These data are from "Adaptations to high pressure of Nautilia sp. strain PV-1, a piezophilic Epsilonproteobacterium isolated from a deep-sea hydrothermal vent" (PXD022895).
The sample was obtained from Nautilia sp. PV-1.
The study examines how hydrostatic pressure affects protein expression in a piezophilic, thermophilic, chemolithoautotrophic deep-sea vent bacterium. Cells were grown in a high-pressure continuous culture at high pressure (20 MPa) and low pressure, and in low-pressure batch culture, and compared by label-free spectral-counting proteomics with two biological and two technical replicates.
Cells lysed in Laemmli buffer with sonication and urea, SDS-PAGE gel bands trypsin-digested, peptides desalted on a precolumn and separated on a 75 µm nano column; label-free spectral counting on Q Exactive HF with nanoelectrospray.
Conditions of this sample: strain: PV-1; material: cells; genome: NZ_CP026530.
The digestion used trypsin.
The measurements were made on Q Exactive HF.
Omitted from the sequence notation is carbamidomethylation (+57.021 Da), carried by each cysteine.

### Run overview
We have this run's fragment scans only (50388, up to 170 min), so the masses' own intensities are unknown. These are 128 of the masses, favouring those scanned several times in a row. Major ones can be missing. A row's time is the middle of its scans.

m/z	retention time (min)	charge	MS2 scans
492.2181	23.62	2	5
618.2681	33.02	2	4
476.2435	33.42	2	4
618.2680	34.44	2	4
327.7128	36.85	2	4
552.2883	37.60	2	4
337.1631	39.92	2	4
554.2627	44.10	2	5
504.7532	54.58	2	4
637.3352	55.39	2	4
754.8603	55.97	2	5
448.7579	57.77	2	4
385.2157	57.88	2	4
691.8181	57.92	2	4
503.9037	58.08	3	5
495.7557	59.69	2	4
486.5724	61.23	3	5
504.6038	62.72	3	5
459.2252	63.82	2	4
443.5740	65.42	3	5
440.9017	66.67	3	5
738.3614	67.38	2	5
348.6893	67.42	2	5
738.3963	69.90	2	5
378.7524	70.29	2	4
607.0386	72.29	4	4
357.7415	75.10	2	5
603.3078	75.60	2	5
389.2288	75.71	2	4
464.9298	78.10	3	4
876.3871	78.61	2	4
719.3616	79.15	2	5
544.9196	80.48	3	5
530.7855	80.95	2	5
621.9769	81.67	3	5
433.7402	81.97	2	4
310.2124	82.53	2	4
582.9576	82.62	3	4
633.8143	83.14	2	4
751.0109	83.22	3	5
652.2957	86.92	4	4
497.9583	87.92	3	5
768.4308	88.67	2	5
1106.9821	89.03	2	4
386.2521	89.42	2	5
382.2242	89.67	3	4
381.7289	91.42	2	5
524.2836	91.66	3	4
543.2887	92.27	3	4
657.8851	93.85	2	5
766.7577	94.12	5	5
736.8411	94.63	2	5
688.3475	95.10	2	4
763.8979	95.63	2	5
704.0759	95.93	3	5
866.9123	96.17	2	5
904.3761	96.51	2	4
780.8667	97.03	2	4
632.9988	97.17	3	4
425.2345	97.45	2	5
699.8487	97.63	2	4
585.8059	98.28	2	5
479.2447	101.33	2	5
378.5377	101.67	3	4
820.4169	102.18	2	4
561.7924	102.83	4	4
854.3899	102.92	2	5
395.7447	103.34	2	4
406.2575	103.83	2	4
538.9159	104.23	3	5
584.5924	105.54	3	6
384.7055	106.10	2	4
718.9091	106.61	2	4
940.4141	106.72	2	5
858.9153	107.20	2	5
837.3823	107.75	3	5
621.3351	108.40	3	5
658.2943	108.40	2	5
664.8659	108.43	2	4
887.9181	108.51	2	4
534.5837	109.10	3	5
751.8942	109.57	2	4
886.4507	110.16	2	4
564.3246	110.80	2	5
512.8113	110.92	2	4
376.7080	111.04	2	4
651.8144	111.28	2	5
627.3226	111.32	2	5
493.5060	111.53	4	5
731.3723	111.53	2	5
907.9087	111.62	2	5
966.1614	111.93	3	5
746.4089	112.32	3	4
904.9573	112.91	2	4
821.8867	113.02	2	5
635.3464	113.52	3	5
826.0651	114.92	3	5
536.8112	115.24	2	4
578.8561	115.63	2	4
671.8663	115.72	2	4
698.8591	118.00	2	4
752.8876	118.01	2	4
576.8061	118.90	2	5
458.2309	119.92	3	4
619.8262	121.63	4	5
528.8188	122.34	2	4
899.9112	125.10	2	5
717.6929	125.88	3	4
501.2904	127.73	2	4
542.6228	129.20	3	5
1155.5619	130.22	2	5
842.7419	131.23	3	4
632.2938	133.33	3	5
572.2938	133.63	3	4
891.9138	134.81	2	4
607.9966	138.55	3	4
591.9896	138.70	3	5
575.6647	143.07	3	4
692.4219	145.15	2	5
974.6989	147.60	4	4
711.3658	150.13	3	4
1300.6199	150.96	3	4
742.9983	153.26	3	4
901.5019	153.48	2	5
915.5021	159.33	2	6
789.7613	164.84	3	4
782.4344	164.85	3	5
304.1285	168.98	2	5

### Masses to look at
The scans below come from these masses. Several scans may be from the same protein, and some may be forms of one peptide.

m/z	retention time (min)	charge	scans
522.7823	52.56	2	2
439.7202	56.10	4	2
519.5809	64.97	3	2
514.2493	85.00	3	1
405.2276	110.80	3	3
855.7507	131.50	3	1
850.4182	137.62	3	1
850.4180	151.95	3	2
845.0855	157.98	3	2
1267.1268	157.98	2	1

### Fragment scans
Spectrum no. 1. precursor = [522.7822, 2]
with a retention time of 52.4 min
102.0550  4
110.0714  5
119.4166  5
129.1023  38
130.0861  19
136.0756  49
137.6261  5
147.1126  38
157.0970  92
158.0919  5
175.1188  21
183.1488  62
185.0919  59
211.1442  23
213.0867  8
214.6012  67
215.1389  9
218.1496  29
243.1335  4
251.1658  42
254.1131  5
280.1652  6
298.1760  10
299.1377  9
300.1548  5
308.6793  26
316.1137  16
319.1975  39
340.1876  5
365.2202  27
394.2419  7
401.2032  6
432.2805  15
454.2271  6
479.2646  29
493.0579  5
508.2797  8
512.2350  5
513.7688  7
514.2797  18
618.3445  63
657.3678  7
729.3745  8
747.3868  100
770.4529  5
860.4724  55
Possible peptides:
  SPIEGEITAK: 99%
Protein: Phosphatidylserine decarboxylase homolog (NAMH_0137, B9L7G6, Nautilia profundicola)
What each peak is: y(1) (147.1126); y(2) (218.1496); y(3) (319.1975); y(4) (432.2805); y(6) (618.3445); y(7) (747.3868); y(8) (860.4724); y(9)++ (479.2646); b(2) (185.0919); b(3) (298.1760); y(1)-H2O (129.1023); y(1)-NH3 (130.0861); y(7)-H2O (729.3745); b(3)-H2O (280.1652); a(2) (157.0970); int PI-CO (183.1488); int PI (211.1442); int IT (215.1389); int IE (243.1335); int IEG (300.1548); int EGE (316.1137); int PIE (340.1876); int GEIT (401.2032); E immonium (102.0550)

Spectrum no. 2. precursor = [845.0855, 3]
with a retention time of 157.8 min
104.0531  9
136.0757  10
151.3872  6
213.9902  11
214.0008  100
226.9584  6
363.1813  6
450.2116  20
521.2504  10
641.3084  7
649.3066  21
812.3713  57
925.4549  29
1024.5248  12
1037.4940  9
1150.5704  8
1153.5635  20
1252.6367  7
Possible peptides:
  VATATSSQGYALMVEVLYQASGMR: 90%
Protein: Pyruvate synthase subunit PorA (NAMH_0242, B9L7Q8, Nautilia profundicola)
What each peak is: y(3) (363.1813); y(4) (450.2116); y(5) (521.2504); y(6) (649.3066); y(7) (812.3713); y(8) (925.4549); y(9) (1024.5248); y(10) (1153.5635); y(11) (1252.6367); b(11) (1037.4940); b(12) (1150.5704); M immonium (104.0531); Y immonium (136.0757)

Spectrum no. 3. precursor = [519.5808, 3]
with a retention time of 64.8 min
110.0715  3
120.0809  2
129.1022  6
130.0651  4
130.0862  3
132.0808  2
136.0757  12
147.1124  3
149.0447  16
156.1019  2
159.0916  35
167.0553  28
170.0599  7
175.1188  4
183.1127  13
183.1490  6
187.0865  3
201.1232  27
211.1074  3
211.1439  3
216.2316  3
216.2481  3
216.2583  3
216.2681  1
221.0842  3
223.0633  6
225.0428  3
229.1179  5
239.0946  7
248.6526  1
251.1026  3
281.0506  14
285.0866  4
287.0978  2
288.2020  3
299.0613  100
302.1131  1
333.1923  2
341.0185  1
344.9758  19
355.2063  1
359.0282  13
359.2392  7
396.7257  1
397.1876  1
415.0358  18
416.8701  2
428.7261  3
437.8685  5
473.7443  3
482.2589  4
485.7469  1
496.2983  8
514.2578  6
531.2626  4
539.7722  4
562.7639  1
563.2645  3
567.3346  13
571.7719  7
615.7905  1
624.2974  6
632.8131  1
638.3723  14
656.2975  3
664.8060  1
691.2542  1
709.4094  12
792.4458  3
Possible peptides:
  EVWDGNM[Oxidation]AAAHALR: 99%
Protein: Pyruvate synthase subunit PorA (NAMH_0242, B9L7Q8, Nautilia profundicola)
What each peak is: y(1) (175.1188); y(2) (288.2020); y(3) (359.2392); y(4) (496.2983); y(4)++ (248.6526); y(5) (567.3346); y(6) (638.3723); y(7) (709.4094); y(7)++ (355.2063); y(8)++ (428.7261); y(9)++ (485.7469); y(10)++ (514.2578); y(11)++ (571.7719); y(12)++ (664.8060); b(2) (229.1179); y(8)-CH4SO (792.4458); y(8)-CH4SO++ (396.7257); y(10)-CH4SO++ (482.2589); y(11)-CH4SO++ (539.7722); y(11)-H2O++ (562.7639); y(12)-CH4SO++ (632.8131); y(12)-NH3++ (656.2975); b(2)-H2O (211.1074); b(3)-H2O (397.1876); a(2) (201.1232); int DGN (287.0978); H immonium (110.0715); W immonium (159.0916)

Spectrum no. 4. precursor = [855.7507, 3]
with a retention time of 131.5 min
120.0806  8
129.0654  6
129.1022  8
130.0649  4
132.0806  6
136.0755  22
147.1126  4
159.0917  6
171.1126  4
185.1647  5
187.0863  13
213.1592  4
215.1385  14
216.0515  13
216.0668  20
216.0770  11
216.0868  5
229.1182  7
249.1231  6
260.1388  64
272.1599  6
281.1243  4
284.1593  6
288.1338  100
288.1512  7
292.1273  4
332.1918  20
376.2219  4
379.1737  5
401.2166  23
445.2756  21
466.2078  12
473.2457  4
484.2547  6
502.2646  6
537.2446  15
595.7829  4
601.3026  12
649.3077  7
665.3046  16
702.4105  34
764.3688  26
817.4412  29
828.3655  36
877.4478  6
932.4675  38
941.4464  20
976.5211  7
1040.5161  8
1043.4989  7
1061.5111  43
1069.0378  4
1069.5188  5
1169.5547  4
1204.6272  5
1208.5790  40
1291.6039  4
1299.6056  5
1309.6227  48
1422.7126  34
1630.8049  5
Possible peptides:
  VATATSSQGYALM[Oxidation]VEVLYQASGM[Oxidation]R: 90%
Protein: Pyruvate synthase subunit PorA (NAMH_0242, B9L7Q8, Nautilia profundicola)
What each peak is: y(3) (379.1737); y(4) (466.2078); y(5) (537.2446); y(6) (665.3046); y(7) (828.3655); y(8) (941.4464); y(9) (1040.5161); y(10) (1169.5547); b(2) (171.1126); b(3) (272.1599); y(5)-CH4SO (473.2457); y(6)-CH4SO (601.3026); y(7)-CH4SO (764.3688); y(8)-CH4SO (877.4478); y(9)-CH4SO (976.5211); y(11)-CH4SO (1204.6272); int GYA (292.1273); int VLY (376.2219); Y immonium (136.0755)

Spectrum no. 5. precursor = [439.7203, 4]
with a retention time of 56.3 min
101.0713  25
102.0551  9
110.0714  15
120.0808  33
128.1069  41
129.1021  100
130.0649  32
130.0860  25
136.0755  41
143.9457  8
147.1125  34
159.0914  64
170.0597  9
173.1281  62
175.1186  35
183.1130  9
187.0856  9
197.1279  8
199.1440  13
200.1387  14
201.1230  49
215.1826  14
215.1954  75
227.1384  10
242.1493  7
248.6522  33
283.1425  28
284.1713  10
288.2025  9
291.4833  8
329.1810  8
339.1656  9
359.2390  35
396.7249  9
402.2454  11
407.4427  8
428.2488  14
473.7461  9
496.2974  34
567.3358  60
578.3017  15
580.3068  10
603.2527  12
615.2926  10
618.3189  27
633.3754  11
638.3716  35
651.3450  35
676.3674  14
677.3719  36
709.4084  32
Relative to scan 3, the neutral mass is about 199.13 Da heavier. Shared peaks include that scan's y(1), y(2), y(3), y(4), y(4)++, y(5), y(6) and y(7).
Possible peptides:
  SKEVWDGNMAAAHALR: 90%
Protein: Pyruvate synthase subunit PorA (NAMH_0242, B9L7Q8, Nautilia profundicola)
What each peak is: y(1) (175.1186); y(2) (288.2025); y(3) (359.2390); y(4) (496.2974); y(4)++ (248.6522); y(5) (567.3358); y(5)++ (284.1713); y(6) (638.3716); y(7) (709.4084); E immonium (102.0551); H immonium (110.0714); W immonium (159.0914)

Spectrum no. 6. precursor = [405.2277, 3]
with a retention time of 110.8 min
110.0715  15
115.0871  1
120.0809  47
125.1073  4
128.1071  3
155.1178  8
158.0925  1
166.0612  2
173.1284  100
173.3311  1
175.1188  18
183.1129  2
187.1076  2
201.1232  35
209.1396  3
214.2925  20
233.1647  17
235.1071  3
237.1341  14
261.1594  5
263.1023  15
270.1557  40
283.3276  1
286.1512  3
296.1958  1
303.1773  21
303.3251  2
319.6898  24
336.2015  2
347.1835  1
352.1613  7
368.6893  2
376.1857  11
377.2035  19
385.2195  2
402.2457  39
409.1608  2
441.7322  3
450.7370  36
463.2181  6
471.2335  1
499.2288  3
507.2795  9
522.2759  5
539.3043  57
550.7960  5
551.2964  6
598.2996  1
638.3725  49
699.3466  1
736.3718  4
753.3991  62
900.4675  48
Possible peptides:
  LSIFDVHVQR: 99%
Protein: Phosphatidylserine decarboxylase homolog (NAMH_0137, B9L7G6, Nautilia profundicola)
What each peak is: y(1) (175.1188); y(2) (303.1773); y(3) (402.2457); y(4) (539.3043); y(4)++ (270.1557); y(5) (638.3725); y(5)++ (319.6898); y(6) (753.3991); y(6)++ (377.2035); y(7) (900.4675); y(7)++ (450.7370); y(8)++ (507.2795); y(9)++ (550.7960); b(2) (201.1232); y(1)-NH3 (158.0925); y(2)-NH3 (286.1512); y(3)-NH3 (385.2195); y(4)-NH3 (522.2759); y(6)-NH3 (736.3718); y(6)-NH3++ (368.6893); y(7)-H2O++ (441.7322); b(2)-H2O (183.1129); b(3)-H2O (296.1958); a(2) (173.1284); int VH-CO (209.1396); int IF-CO (233.1647); int FD-CO (235.1071); int VH (237.1341); int IF (261.1594); int FD (263.1023); int VHV (336.2015); int DVH (352.1613); int IFD (376.1857); int SIFD (463.2181); int FDVH (499.2288); H immonium (110.0715); F immonium (120.0809); y(9)++ 13C (551.2964)

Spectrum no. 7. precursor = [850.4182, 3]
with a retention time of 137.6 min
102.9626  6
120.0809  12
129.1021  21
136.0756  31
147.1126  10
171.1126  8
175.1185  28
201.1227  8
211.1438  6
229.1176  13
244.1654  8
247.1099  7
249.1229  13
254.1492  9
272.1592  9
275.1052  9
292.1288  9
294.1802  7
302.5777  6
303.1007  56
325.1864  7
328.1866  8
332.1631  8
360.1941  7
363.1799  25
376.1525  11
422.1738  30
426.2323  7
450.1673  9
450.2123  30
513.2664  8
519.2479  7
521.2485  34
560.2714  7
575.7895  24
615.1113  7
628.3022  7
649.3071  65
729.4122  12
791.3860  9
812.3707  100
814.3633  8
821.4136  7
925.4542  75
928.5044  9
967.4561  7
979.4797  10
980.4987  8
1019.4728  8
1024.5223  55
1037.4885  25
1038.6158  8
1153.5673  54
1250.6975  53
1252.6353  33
Relative to scan 4, this peptide measures about 16.00 Da lighter. Recurring here: scan 4's b(2) and b(3). Shifted by that mass: that scan's y(3) to 363.1799, y(4) to 450.2123, y(5) to 521.2485, y(6) to 649.3071, y(7) to 812.3707.
Possible peptides:
  VATATSSQGYALM[Oxidation]VEVLYQASGMR: 99%
Protein: Pyruvate synthase subunit PorA (NAMH_0242, B9L7Q8, Nautilia profundicola)
What each peak is: y(1) (175.1185); y(3) (363.1799); y(4) (450.2123); y(5) (521.2485); y(6) (649.3071); y(7) (812.3707); y(8) (925.4542); y(9) (1024.5223); y(10) (1153.5673); y(11) (1252.6353); b(2) (171.1126); b(3) (272.1592); b(11) (1037.4885); b(3)-H2O (254.1492); b(4)-H2O (325.1864); b(5)-H2O (426.2323); b(6)-H2O (513.2664); b(11)-H2O (1019.4728); a(3) (244.1654); int VE-CO (201.1227); int VE (229.1176); int M[Oxidation]V (247.1099); int YQ (292.1288); int VEV (328.1866); int ALM[Oxidation] (332.1631); int LM[Oxidation]V (360.1941); int M[Oxidation]VE (376.1525); Y immonium (136.0756)

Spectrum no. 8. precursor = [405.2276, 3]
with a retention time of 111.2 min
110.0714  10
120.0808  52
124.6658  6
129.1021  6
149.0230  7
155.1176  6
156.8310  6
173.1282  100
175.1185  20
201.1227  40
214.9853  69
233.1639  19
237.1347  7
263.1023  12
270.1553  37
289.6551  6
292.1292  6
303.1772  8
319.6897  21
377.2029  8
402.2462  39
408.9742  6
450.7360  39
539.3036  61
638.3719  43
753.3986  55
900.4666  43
The same precursor as scan 6 and at about the same time. Recurring here: scan 6's y(4), y(4)++, y(5), y(5)++, y(6), y(6)++, y(7) and y(7)++.
Possible peptides:
  LSIFDVHVQR: 99%
Protein: Phosphatidylserine decarboxylase homolog (NAMH_0137, B9L7G6, Nautilia profundicola)
What each peak is: y(1) (175.1185); y(2) (303.1772); y(3) (402.2462); y(4) (539.3036); y(4)++ (270.1553); y(5) (638.3719); y(5)++ (319.6897); y(6) (753.3986); y(6)++ (377.2029); y(7) (900.4666); y(7)++ (450.7360); b(2) (201.1227); a(2) (173.1282); int VH (237.1347); int FD (263.1023); H immonium (110.0714); F immonium (120.0808)

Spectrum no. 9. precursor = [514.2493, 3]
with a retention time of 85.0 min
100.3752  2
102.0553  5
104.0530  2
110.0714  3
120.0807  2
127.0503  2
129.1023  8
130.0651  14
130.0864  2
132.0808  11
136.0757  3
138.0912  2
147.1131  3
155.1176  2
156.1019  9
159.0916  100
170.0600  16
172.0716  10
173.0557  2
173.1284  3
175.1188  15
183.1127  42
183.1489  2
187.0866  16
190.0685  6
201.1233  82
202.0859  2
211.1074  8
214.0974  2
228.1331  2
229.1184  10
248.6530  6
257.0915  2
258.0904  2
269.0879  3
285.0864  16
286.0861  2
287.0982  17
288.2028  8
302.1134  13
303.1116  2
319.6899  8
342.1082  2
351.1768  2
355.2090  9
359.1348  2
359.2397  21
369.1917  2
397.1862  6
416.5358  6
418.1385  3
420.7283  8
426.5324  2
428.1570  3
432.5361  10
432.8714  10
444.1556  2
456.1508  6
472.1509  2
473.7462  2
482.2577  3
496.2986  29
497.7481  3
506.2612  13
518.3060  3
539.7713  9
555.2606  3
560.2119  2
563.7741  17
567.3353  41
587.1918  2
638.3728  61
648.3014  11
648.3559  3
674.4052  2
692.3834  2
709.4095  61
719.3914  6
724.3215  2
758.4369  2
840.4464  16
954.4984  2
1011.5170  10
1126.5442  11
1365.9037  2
Against scan 3, this peptide measures about 15.99 Da lighter. The peaks in common include scan 3's y(2), y(3), y(4), y(4)++, y(5), y(6), y(7) and y(7)++. Moved by the same mass, divided by the ion's charge: that scan's y(8)++ to 420.7283, y(10)++ to 506.2612, y(11)++ to 563.7741.
Possible peptides:
  EVWDGNMAAAHALR: 99%
Protein: Pyruvate synthase subunit PorA (NAMH_0242, B9L7Q8, Nautilia profundicola)
What each peak is: y(1) (175.1188); y(2) (288.2028); y(3) (359.2397); y(4) (496.2986); y(4)++ (248.6530); y(5) (567.3353); y(6) (638.3728); y(6)++ (319.6899); y(7) (709.4095); y(7)++ (355.2090); y(8) (840.4464); y(8)++ (420.7283); y(9) (954.4984); y(10) (1011.5170); y(10)++ (506.2612); y(11) (1126.5442); y(11)++ (563.7741); b(2) (229.1184); y(7)-NH3 (692.3834); y(10)-NH3++ (497.7481); y(11)-NH3++ (555.2606); y(12)-NH3++ (648.3014); b(2)-H2O (211.1074); b(3)-H2O (397.1862); a(1) (102.0553); a(2) (201.1233); int GN (172.0716); int DG (173.0557); int DGN (287.0982); int WD (302.1134); int GNM (303.1116); int AAAH (351.1768); int WDG (359.1348); int DGNM (418.1385); M immonium (104.0530); H immonium (110.0714); W immonium (159.0916)

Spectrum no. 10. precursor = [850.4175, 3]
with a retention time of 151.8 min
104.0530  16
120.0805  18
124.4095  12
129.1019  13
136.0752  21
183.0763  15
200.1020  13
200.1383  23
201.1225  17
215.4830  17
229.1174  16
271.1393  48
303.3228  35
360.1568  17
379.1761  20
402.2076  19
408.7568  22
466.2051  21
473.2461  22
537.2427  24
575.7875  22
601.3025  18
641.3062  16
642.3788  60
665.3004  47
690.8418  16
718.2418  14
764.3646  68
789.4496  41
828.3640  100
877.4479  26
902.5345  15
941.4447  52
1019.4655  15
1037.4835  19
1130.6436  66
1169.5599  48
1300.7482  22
Against scan 4, the neutral mass is about 16.00 Da lighter. Shared peaks include that scan's y(3), y(4), y(5), y(6), y(7), y(8) and y(10).
Possible peptides:
  VATATSSQGYALMVEVLYQASGM[Oxidation]R: 90%
Protein: Pyruvate synthase subunit PorA (NAMH_0242, B9L7Q8, Nautilia profundicola)
What each peak is: y(3) (379.1761); y(4) (466.2051); y(5) (537.2427); y(6) (665.3004); y(7) (828.3640); y(8) (941.4447); y(10) (1169.5599); b(11) (1037.4835); y(4)-CH4SO (402.2076); y(5)-CH4SO (473.2461); y(6)-CH4SO (601.3025); y(7)-CH4SO (764.3646); y(8)-CH4SO (877.4479); b(11)-H2O (1019.4655); int MVE (360.1568); M immonium (104.0530); Y immonium (136.0752)

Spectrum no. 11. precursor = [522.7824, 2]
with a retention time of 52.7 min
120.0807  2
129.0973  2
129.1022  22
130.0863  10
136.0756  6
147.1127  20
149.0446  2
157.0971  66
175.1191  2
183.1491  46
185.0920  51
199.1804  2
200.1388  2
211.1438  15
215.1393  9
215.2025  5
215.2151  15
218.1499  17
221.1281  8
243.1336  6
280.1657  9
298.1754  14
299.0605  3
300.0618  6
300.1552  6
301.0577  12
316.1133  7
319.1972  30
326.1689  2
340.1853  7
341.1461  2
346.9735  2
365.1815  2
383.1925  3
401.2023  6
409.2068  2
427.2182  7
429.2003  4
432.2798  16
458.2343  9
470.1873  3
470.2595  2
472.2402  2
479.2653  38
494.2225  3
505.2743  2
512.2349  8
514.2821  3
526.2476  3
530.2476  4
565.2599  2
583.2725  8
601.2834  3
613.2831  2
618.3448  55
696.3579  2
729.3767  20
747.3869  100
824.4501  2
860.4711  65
The same precursor as scan 1 and at about the same time. Shared peaks include scan 1's y(1), y(2), y(3), y(4), y(6), y(7), y(8) and y(9)++.
Possible peptides:
  SPIEGEITAK: 99%
Protein: Phosphatidylserine decarboxylase homolog (NAMH_0137, B9L7G6, Nautilia profundicola)
What each peak is: y(1) (147.1127); y(2) (218.1499); y(3) (319.1972); y(4) (432.2798); y(6) (618.3448); y(7) (747.3869); y(8) (860.4711); y(9)++ (479.2653); b(2) (185.0920); b(3) (298.1754); b(4) (427.2182); b(6) (613.2831); y(1)-H2O (129.1022); y(1)-NH3 (130.0863); y(2)-H2O (200.1388); y(7)-H2O (729.3767); y(9)-H2O++ (470.2595); b(3)-H2O (280.1657); b(4)-H2O (409.2068); a(2) (157.0971); int PI-CO (183.1491); int PI (211.1438); int IT (215.1393); int IE (243.1336); int IEG (300.1552); int EGE (316.1133); int PIE (340.1853); int GEIT (401.2023); int IEGE (429.2003); int PIEGE (526.2476)

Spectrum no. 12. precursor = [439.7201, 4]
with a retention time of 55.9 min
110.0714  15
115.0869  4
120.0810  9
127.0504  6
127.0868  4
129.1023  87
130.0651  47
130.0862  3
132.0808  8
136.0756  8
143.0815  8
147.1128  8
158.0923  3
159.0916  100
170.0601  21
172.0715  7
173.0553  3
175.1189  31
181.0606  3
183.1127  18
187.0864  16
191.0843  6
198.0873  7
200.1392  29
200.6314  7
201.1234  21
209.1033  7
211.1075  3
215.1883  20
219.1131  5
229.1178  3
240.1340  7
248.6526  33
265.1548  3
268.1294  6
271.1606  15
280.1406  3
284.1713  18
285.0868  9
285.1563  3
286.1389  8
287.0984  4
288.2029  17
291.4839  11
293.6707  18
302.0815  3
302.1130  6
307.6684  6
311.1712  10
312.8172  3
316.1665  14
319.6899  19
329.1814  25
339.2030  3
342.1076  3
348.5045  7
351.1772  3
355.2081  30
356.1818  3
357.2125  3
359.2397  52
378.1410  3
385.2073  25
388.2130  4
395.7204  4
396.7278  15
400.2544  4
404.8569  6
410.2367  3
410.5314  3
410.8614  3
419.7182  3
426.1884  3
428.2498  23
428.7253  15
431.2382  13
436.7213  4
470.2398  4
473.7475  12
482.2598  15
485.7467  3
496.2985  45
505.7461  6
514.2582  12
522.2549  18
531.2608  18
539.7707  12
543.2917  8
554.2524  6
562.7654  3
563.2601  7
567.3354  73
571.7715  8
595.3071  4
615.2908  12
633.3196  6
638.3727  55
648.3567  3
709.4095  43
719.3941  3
Same precursor as scan 5 and at about the same time. Shared peaks include that scan's y(2), y(3), y(4), y(4)++, y(5), y(5)++, y(6) and y(7).
Possible peptides:
  SKEVWDGNMAAAHALR: 98%
Protein: Pyruvate synthase subunit PorA (NAMH_0242, B9L7Q8, Nautilia profundicola)
What each peak is: y(1) (175.1189); y(2) (288.2029); y(3) (359.2397); y(4) (496.2985); y(4)++ (248.6526); y(5) (567.3354); y(5)++ (284.1713); y(6) (638.3727); y(6)++ (319.6899); y(7) (709.4095); y(7)++ (355.2081); y(1)-NH3 (158.0923); int AA-CO (115.0869); int AA (143.0815); int GN (172.0715); int DG (173.0553); int EV-CO (201.1234); int AH (209.1033); int EV-H2O (211.1075); int EV (229.1178); int AAH (280.1406); int DGN (287.0984); int WD (302.1130); int KEV-H2O (339.2030); int AAAH (351.1772); int KEV (357.2125); int KEVW (543.2917); H immonium (110.0714); W immonium (159.0916)

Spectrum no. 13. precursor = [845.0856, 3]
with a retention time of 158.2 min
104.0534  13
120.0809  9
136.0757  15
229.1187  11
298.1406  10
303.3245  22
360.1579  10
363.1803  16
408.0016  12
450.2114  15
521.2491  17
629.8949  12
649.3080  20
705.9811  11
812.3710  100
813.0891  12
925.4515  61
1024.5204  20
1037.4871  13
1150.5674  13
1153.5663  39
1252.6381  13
The same precursor as scan 2 and at about the same time. The peaks in common include scan 2's y(4), y(5), y(6), y(7), y(8), y(9), y(10) and y(11).
Possible peptides:
  VATATSSQGYALMVEVLYQASGMR: 90%
Protein: Pyruvate synthase subunit PorA (NAMH_0242, B9L7Q8, Nautilia profundicola)
What each peak is: y(3) (363.1803); y(4) (450.2114); y(5) (521.2491); y(6) (649.3080); y(7) (812.3710); y(8) (925.4515); y(9) (1024.5204); y(10) (1153.5663); y(11) (1252.6381); b(11) (1037.4871); b(12) (1150.5674); int VE (229.1187); int MVE (360.1579); M immonium (104.0534); Y immonium (136.0757)

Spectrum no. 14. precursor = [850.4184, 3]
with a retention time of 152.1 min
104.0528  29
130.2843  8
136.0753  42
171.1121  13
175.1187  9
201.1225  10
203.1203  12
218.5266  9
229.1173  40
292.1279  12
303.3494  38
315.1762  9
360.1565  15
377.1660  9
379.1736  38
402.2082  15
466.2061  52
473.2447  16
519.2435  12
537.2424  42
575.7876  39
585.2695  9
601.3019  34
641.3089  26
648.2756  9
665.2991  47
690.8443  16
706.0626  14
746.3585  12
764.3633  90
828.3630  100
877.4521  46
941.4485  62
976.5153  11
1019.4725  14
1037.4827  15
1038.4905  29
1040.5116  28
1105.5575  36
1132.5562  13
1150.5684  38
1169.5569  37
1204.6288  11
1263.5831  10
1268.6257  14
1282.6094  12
Same precursor as scan 7, but 14 min later. A modification may sit on another residue here, which would move the fragments between the two sites. Recurring here: that scan's b(2), b(11) and y(1).
Possible peptides:
  VATATSSQGYALMVEVLYQASGM[Oxidation]R: 99%
Protein: Pyruvate synthase subunit PorA (NAMH_0242, B9L7Q8, Nautilia profundicola)
What each peak is: y(1) (175.1187); y(3) (379.1736); y(4) (466.2061); y(5) (537.2424); y(6) (665.2991); y(7) (828.3630); y(8) (941.4485); y(9) (1040.5116); y(10) (1169.5569); y(11) (1268.6257); b(2) (171.1121); b(8) (746.3585); b(11) (1037.4827); b(12) (1150.5684); y(3)-CH4SO (315.1762); y(4)-CH4SO (402.2082); y(5)-CH4SO (473.2447); y(6)-CH4SO (601.3019); y(6)-NH3 (648.2756); y(7)-CH4SO (764.3633); y(8)-CH4SO (877.4521); y(9)-CH4SO (976.5153); y(10)-CH4SO (1105.5575); y(11)-CH4SO (1204.6288); b(11)-H2O (1019.4725); b(12)-H2O (1132.5562); int VE-CO (201.1225); int VE (229.1173); int YQ (292.1279); int MVE (360.1565); M immonium (104.0528); Y immonium (136.0753)

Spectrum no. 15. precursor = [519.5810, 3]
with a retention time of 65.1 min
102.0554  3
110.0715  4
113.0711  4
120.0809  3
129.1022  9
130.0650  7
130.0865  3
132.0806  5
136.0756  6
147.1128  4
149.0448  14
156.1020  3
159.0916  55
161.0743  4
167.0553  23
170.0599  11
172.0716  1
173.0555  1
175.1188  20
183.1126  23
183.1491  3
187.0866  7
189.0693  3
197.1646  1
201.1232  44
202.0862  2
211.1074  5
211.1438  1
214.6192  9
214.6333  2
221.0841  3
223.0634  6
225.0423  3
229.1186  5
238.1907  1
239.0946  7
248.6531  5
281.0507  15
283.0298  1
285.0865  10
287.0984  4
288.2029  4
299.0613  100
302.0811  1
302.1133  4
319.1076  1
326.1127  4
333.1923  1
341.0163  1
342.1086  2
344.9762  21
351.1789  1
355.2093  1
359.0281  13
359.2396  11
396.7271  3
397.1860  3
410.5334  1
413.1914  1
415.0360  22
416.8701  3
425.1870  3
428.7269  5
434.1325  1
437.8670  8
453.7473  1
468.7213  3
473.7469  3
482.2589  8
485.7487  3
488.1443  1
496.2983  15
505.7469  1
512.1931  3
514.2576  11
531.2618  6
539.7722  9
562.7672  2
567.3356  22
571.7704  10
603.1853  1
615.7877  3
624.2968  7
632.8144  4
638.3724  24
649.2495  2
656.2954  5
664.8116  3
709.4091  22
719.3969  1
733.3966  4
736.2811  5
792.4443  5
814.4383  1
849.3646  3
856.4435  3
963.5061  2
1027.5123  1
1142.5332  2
The same precursor as scan 3 and at about the same time. Shared peaks include scan 3's y(6), y(7), y(7)++, y(8)++, y(9)++, y(10)++, y(11)++ and y(12)++.
Possible peptides:
  EVWDGNM[Oxidation]AAAHALR: 99%
Protein: Pyruvate synthase subunit PorA (NAMH_0242, B9L7Q8, Nautilia profundicola)
What each peak is: y(1) (175.1188); y(2) (288.2029); y(3) (359.2396); y(4) (496.2983); y(4)++ (248.6531); y(5) (567.3356); y(6) (638.3724); y(7) (709.4091); y(7)++ (355.2093); y(8) (856.4435); y(8)++ (428.7269); y(9)++ (485.7487); y(10) (1027.5123); y(10)++ (514.2576); y(11) (1142.5332); y(11)++ (571.7704); y(12)++ (664.8116); b(2) (229.1186); y(8)-CH4SO (792.4443); y(8)-CH4SO++ (396.7271); y(9)-CH4SO++ (453.7473); y(10)-CH4SO (963.5061); y(10)-CH4SO++ (482.2589); y(10)-NH3++ (505.7469); y(11)-CH4SO++ (539.7722); y(11)-H2O++ (562.7672); y(12)-CH4SO++ (632.8144); y(12)-NH3++ (656.2954); b(2)-H2O (211.1074); b(3)-H2O (397.1860); a(1) (102.0554); a(2) (201.1232); int DGN (287.0984); int GNM[Oxidation] (319.1076); int AAAH (351.1789); int DGNM[Oxidation] (434.1325); H immonium (110.0715); W immonium (159.0916)

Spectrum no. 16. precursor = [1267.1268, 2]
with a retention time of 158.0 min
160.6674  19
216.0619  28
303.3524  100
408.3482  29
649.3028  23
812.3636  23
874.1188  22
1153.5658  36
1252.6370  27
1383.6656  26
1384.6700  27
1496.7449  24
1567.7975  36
The same neutral mass as scan 13, at another charge and at about the same time. Recurring here: scan 13's y(6), y(7), y(10) and y(11).
Possible peptides:
  VATATSSQGYALMVEVLYQASGMR: 90%
Protein: Pyruvate synthase subunit PorA (NAMH_0242, B9L7Q8, Nautilia profundicola)
What each peak is: y(6) (649.3028); y(7) (812.3636); y(10) (1153.5658); y(11) (1252.6370); y(12) (1383.6656); y(13) (1496.7449); y(14) (1567.7975); y(12) 13C (1384.6700)

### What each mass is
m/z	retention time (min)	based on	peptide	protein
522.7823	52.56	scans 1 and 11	SPIEGEITAK	Phosphatidylserine decarboxylase homolog (B9L7G6)
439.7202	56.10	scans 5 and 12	SKEVWDGNMAAAHALR	Pyruvate synthase subunit PorA (B9L7Q8)
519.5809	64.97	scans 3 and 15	EVWDGNM[Oxidation]AAAHALR	Pyruvate synthase subunit PorA (B9L7Q8)
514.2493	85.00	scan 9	EVWDGNMAAAHALR	Pyruvate synthase subunit PorA (B9L7Q8)
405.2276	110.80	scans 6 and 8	LSIFDVHVQR	Phosphatidylserine decarboxylase homolog (B9L7G6)
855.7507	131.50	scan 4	VATATSSQGYALM[Oxidation]VEVLYQASGM[Oxidation]R	Pyruvate synthase subunit PorA (B9L7Q8)
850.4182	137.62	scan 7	VATATSSQGYALM[Oxidation]VEVLYQASGMR	Pyruvate synthase subunit PorA (B9L7Q8)
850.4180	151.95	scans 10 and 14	VATATSSQGYALMVEVLYQASGM[Oxidation]R	Pyruvate synthase subunit PorA (B9L7Q8)
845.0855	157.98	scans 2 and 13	VATATSSQGYALMVEVLYQASGMR	Pyruvate synthase subunit PorA (B9L7Q8)
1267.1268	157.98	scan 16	VATATSSQGYALMVEVLYQASGMR	Pyruvate synthase subunit PorA (B9L7Q8)

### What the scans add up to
- Scans 1, 6, 8 and 11: 2 peptides of Phosphatidylserine decarboxylase homolog (NAMH_0137, B9L7G6, Nautilia profundicola). These scans cover residues 93-112 of its 212 residues.
- Scans 2, 3, 4, 5, 7, 9, 10, 12, 13, 14, 15 and 16: 3 peptides of Pyruvate synthase subunit PorA (NAMH_0242, B9L7Q8, Nautilia profundicola). These scans cover residues 9-24 and 82-105 of its 405 residues.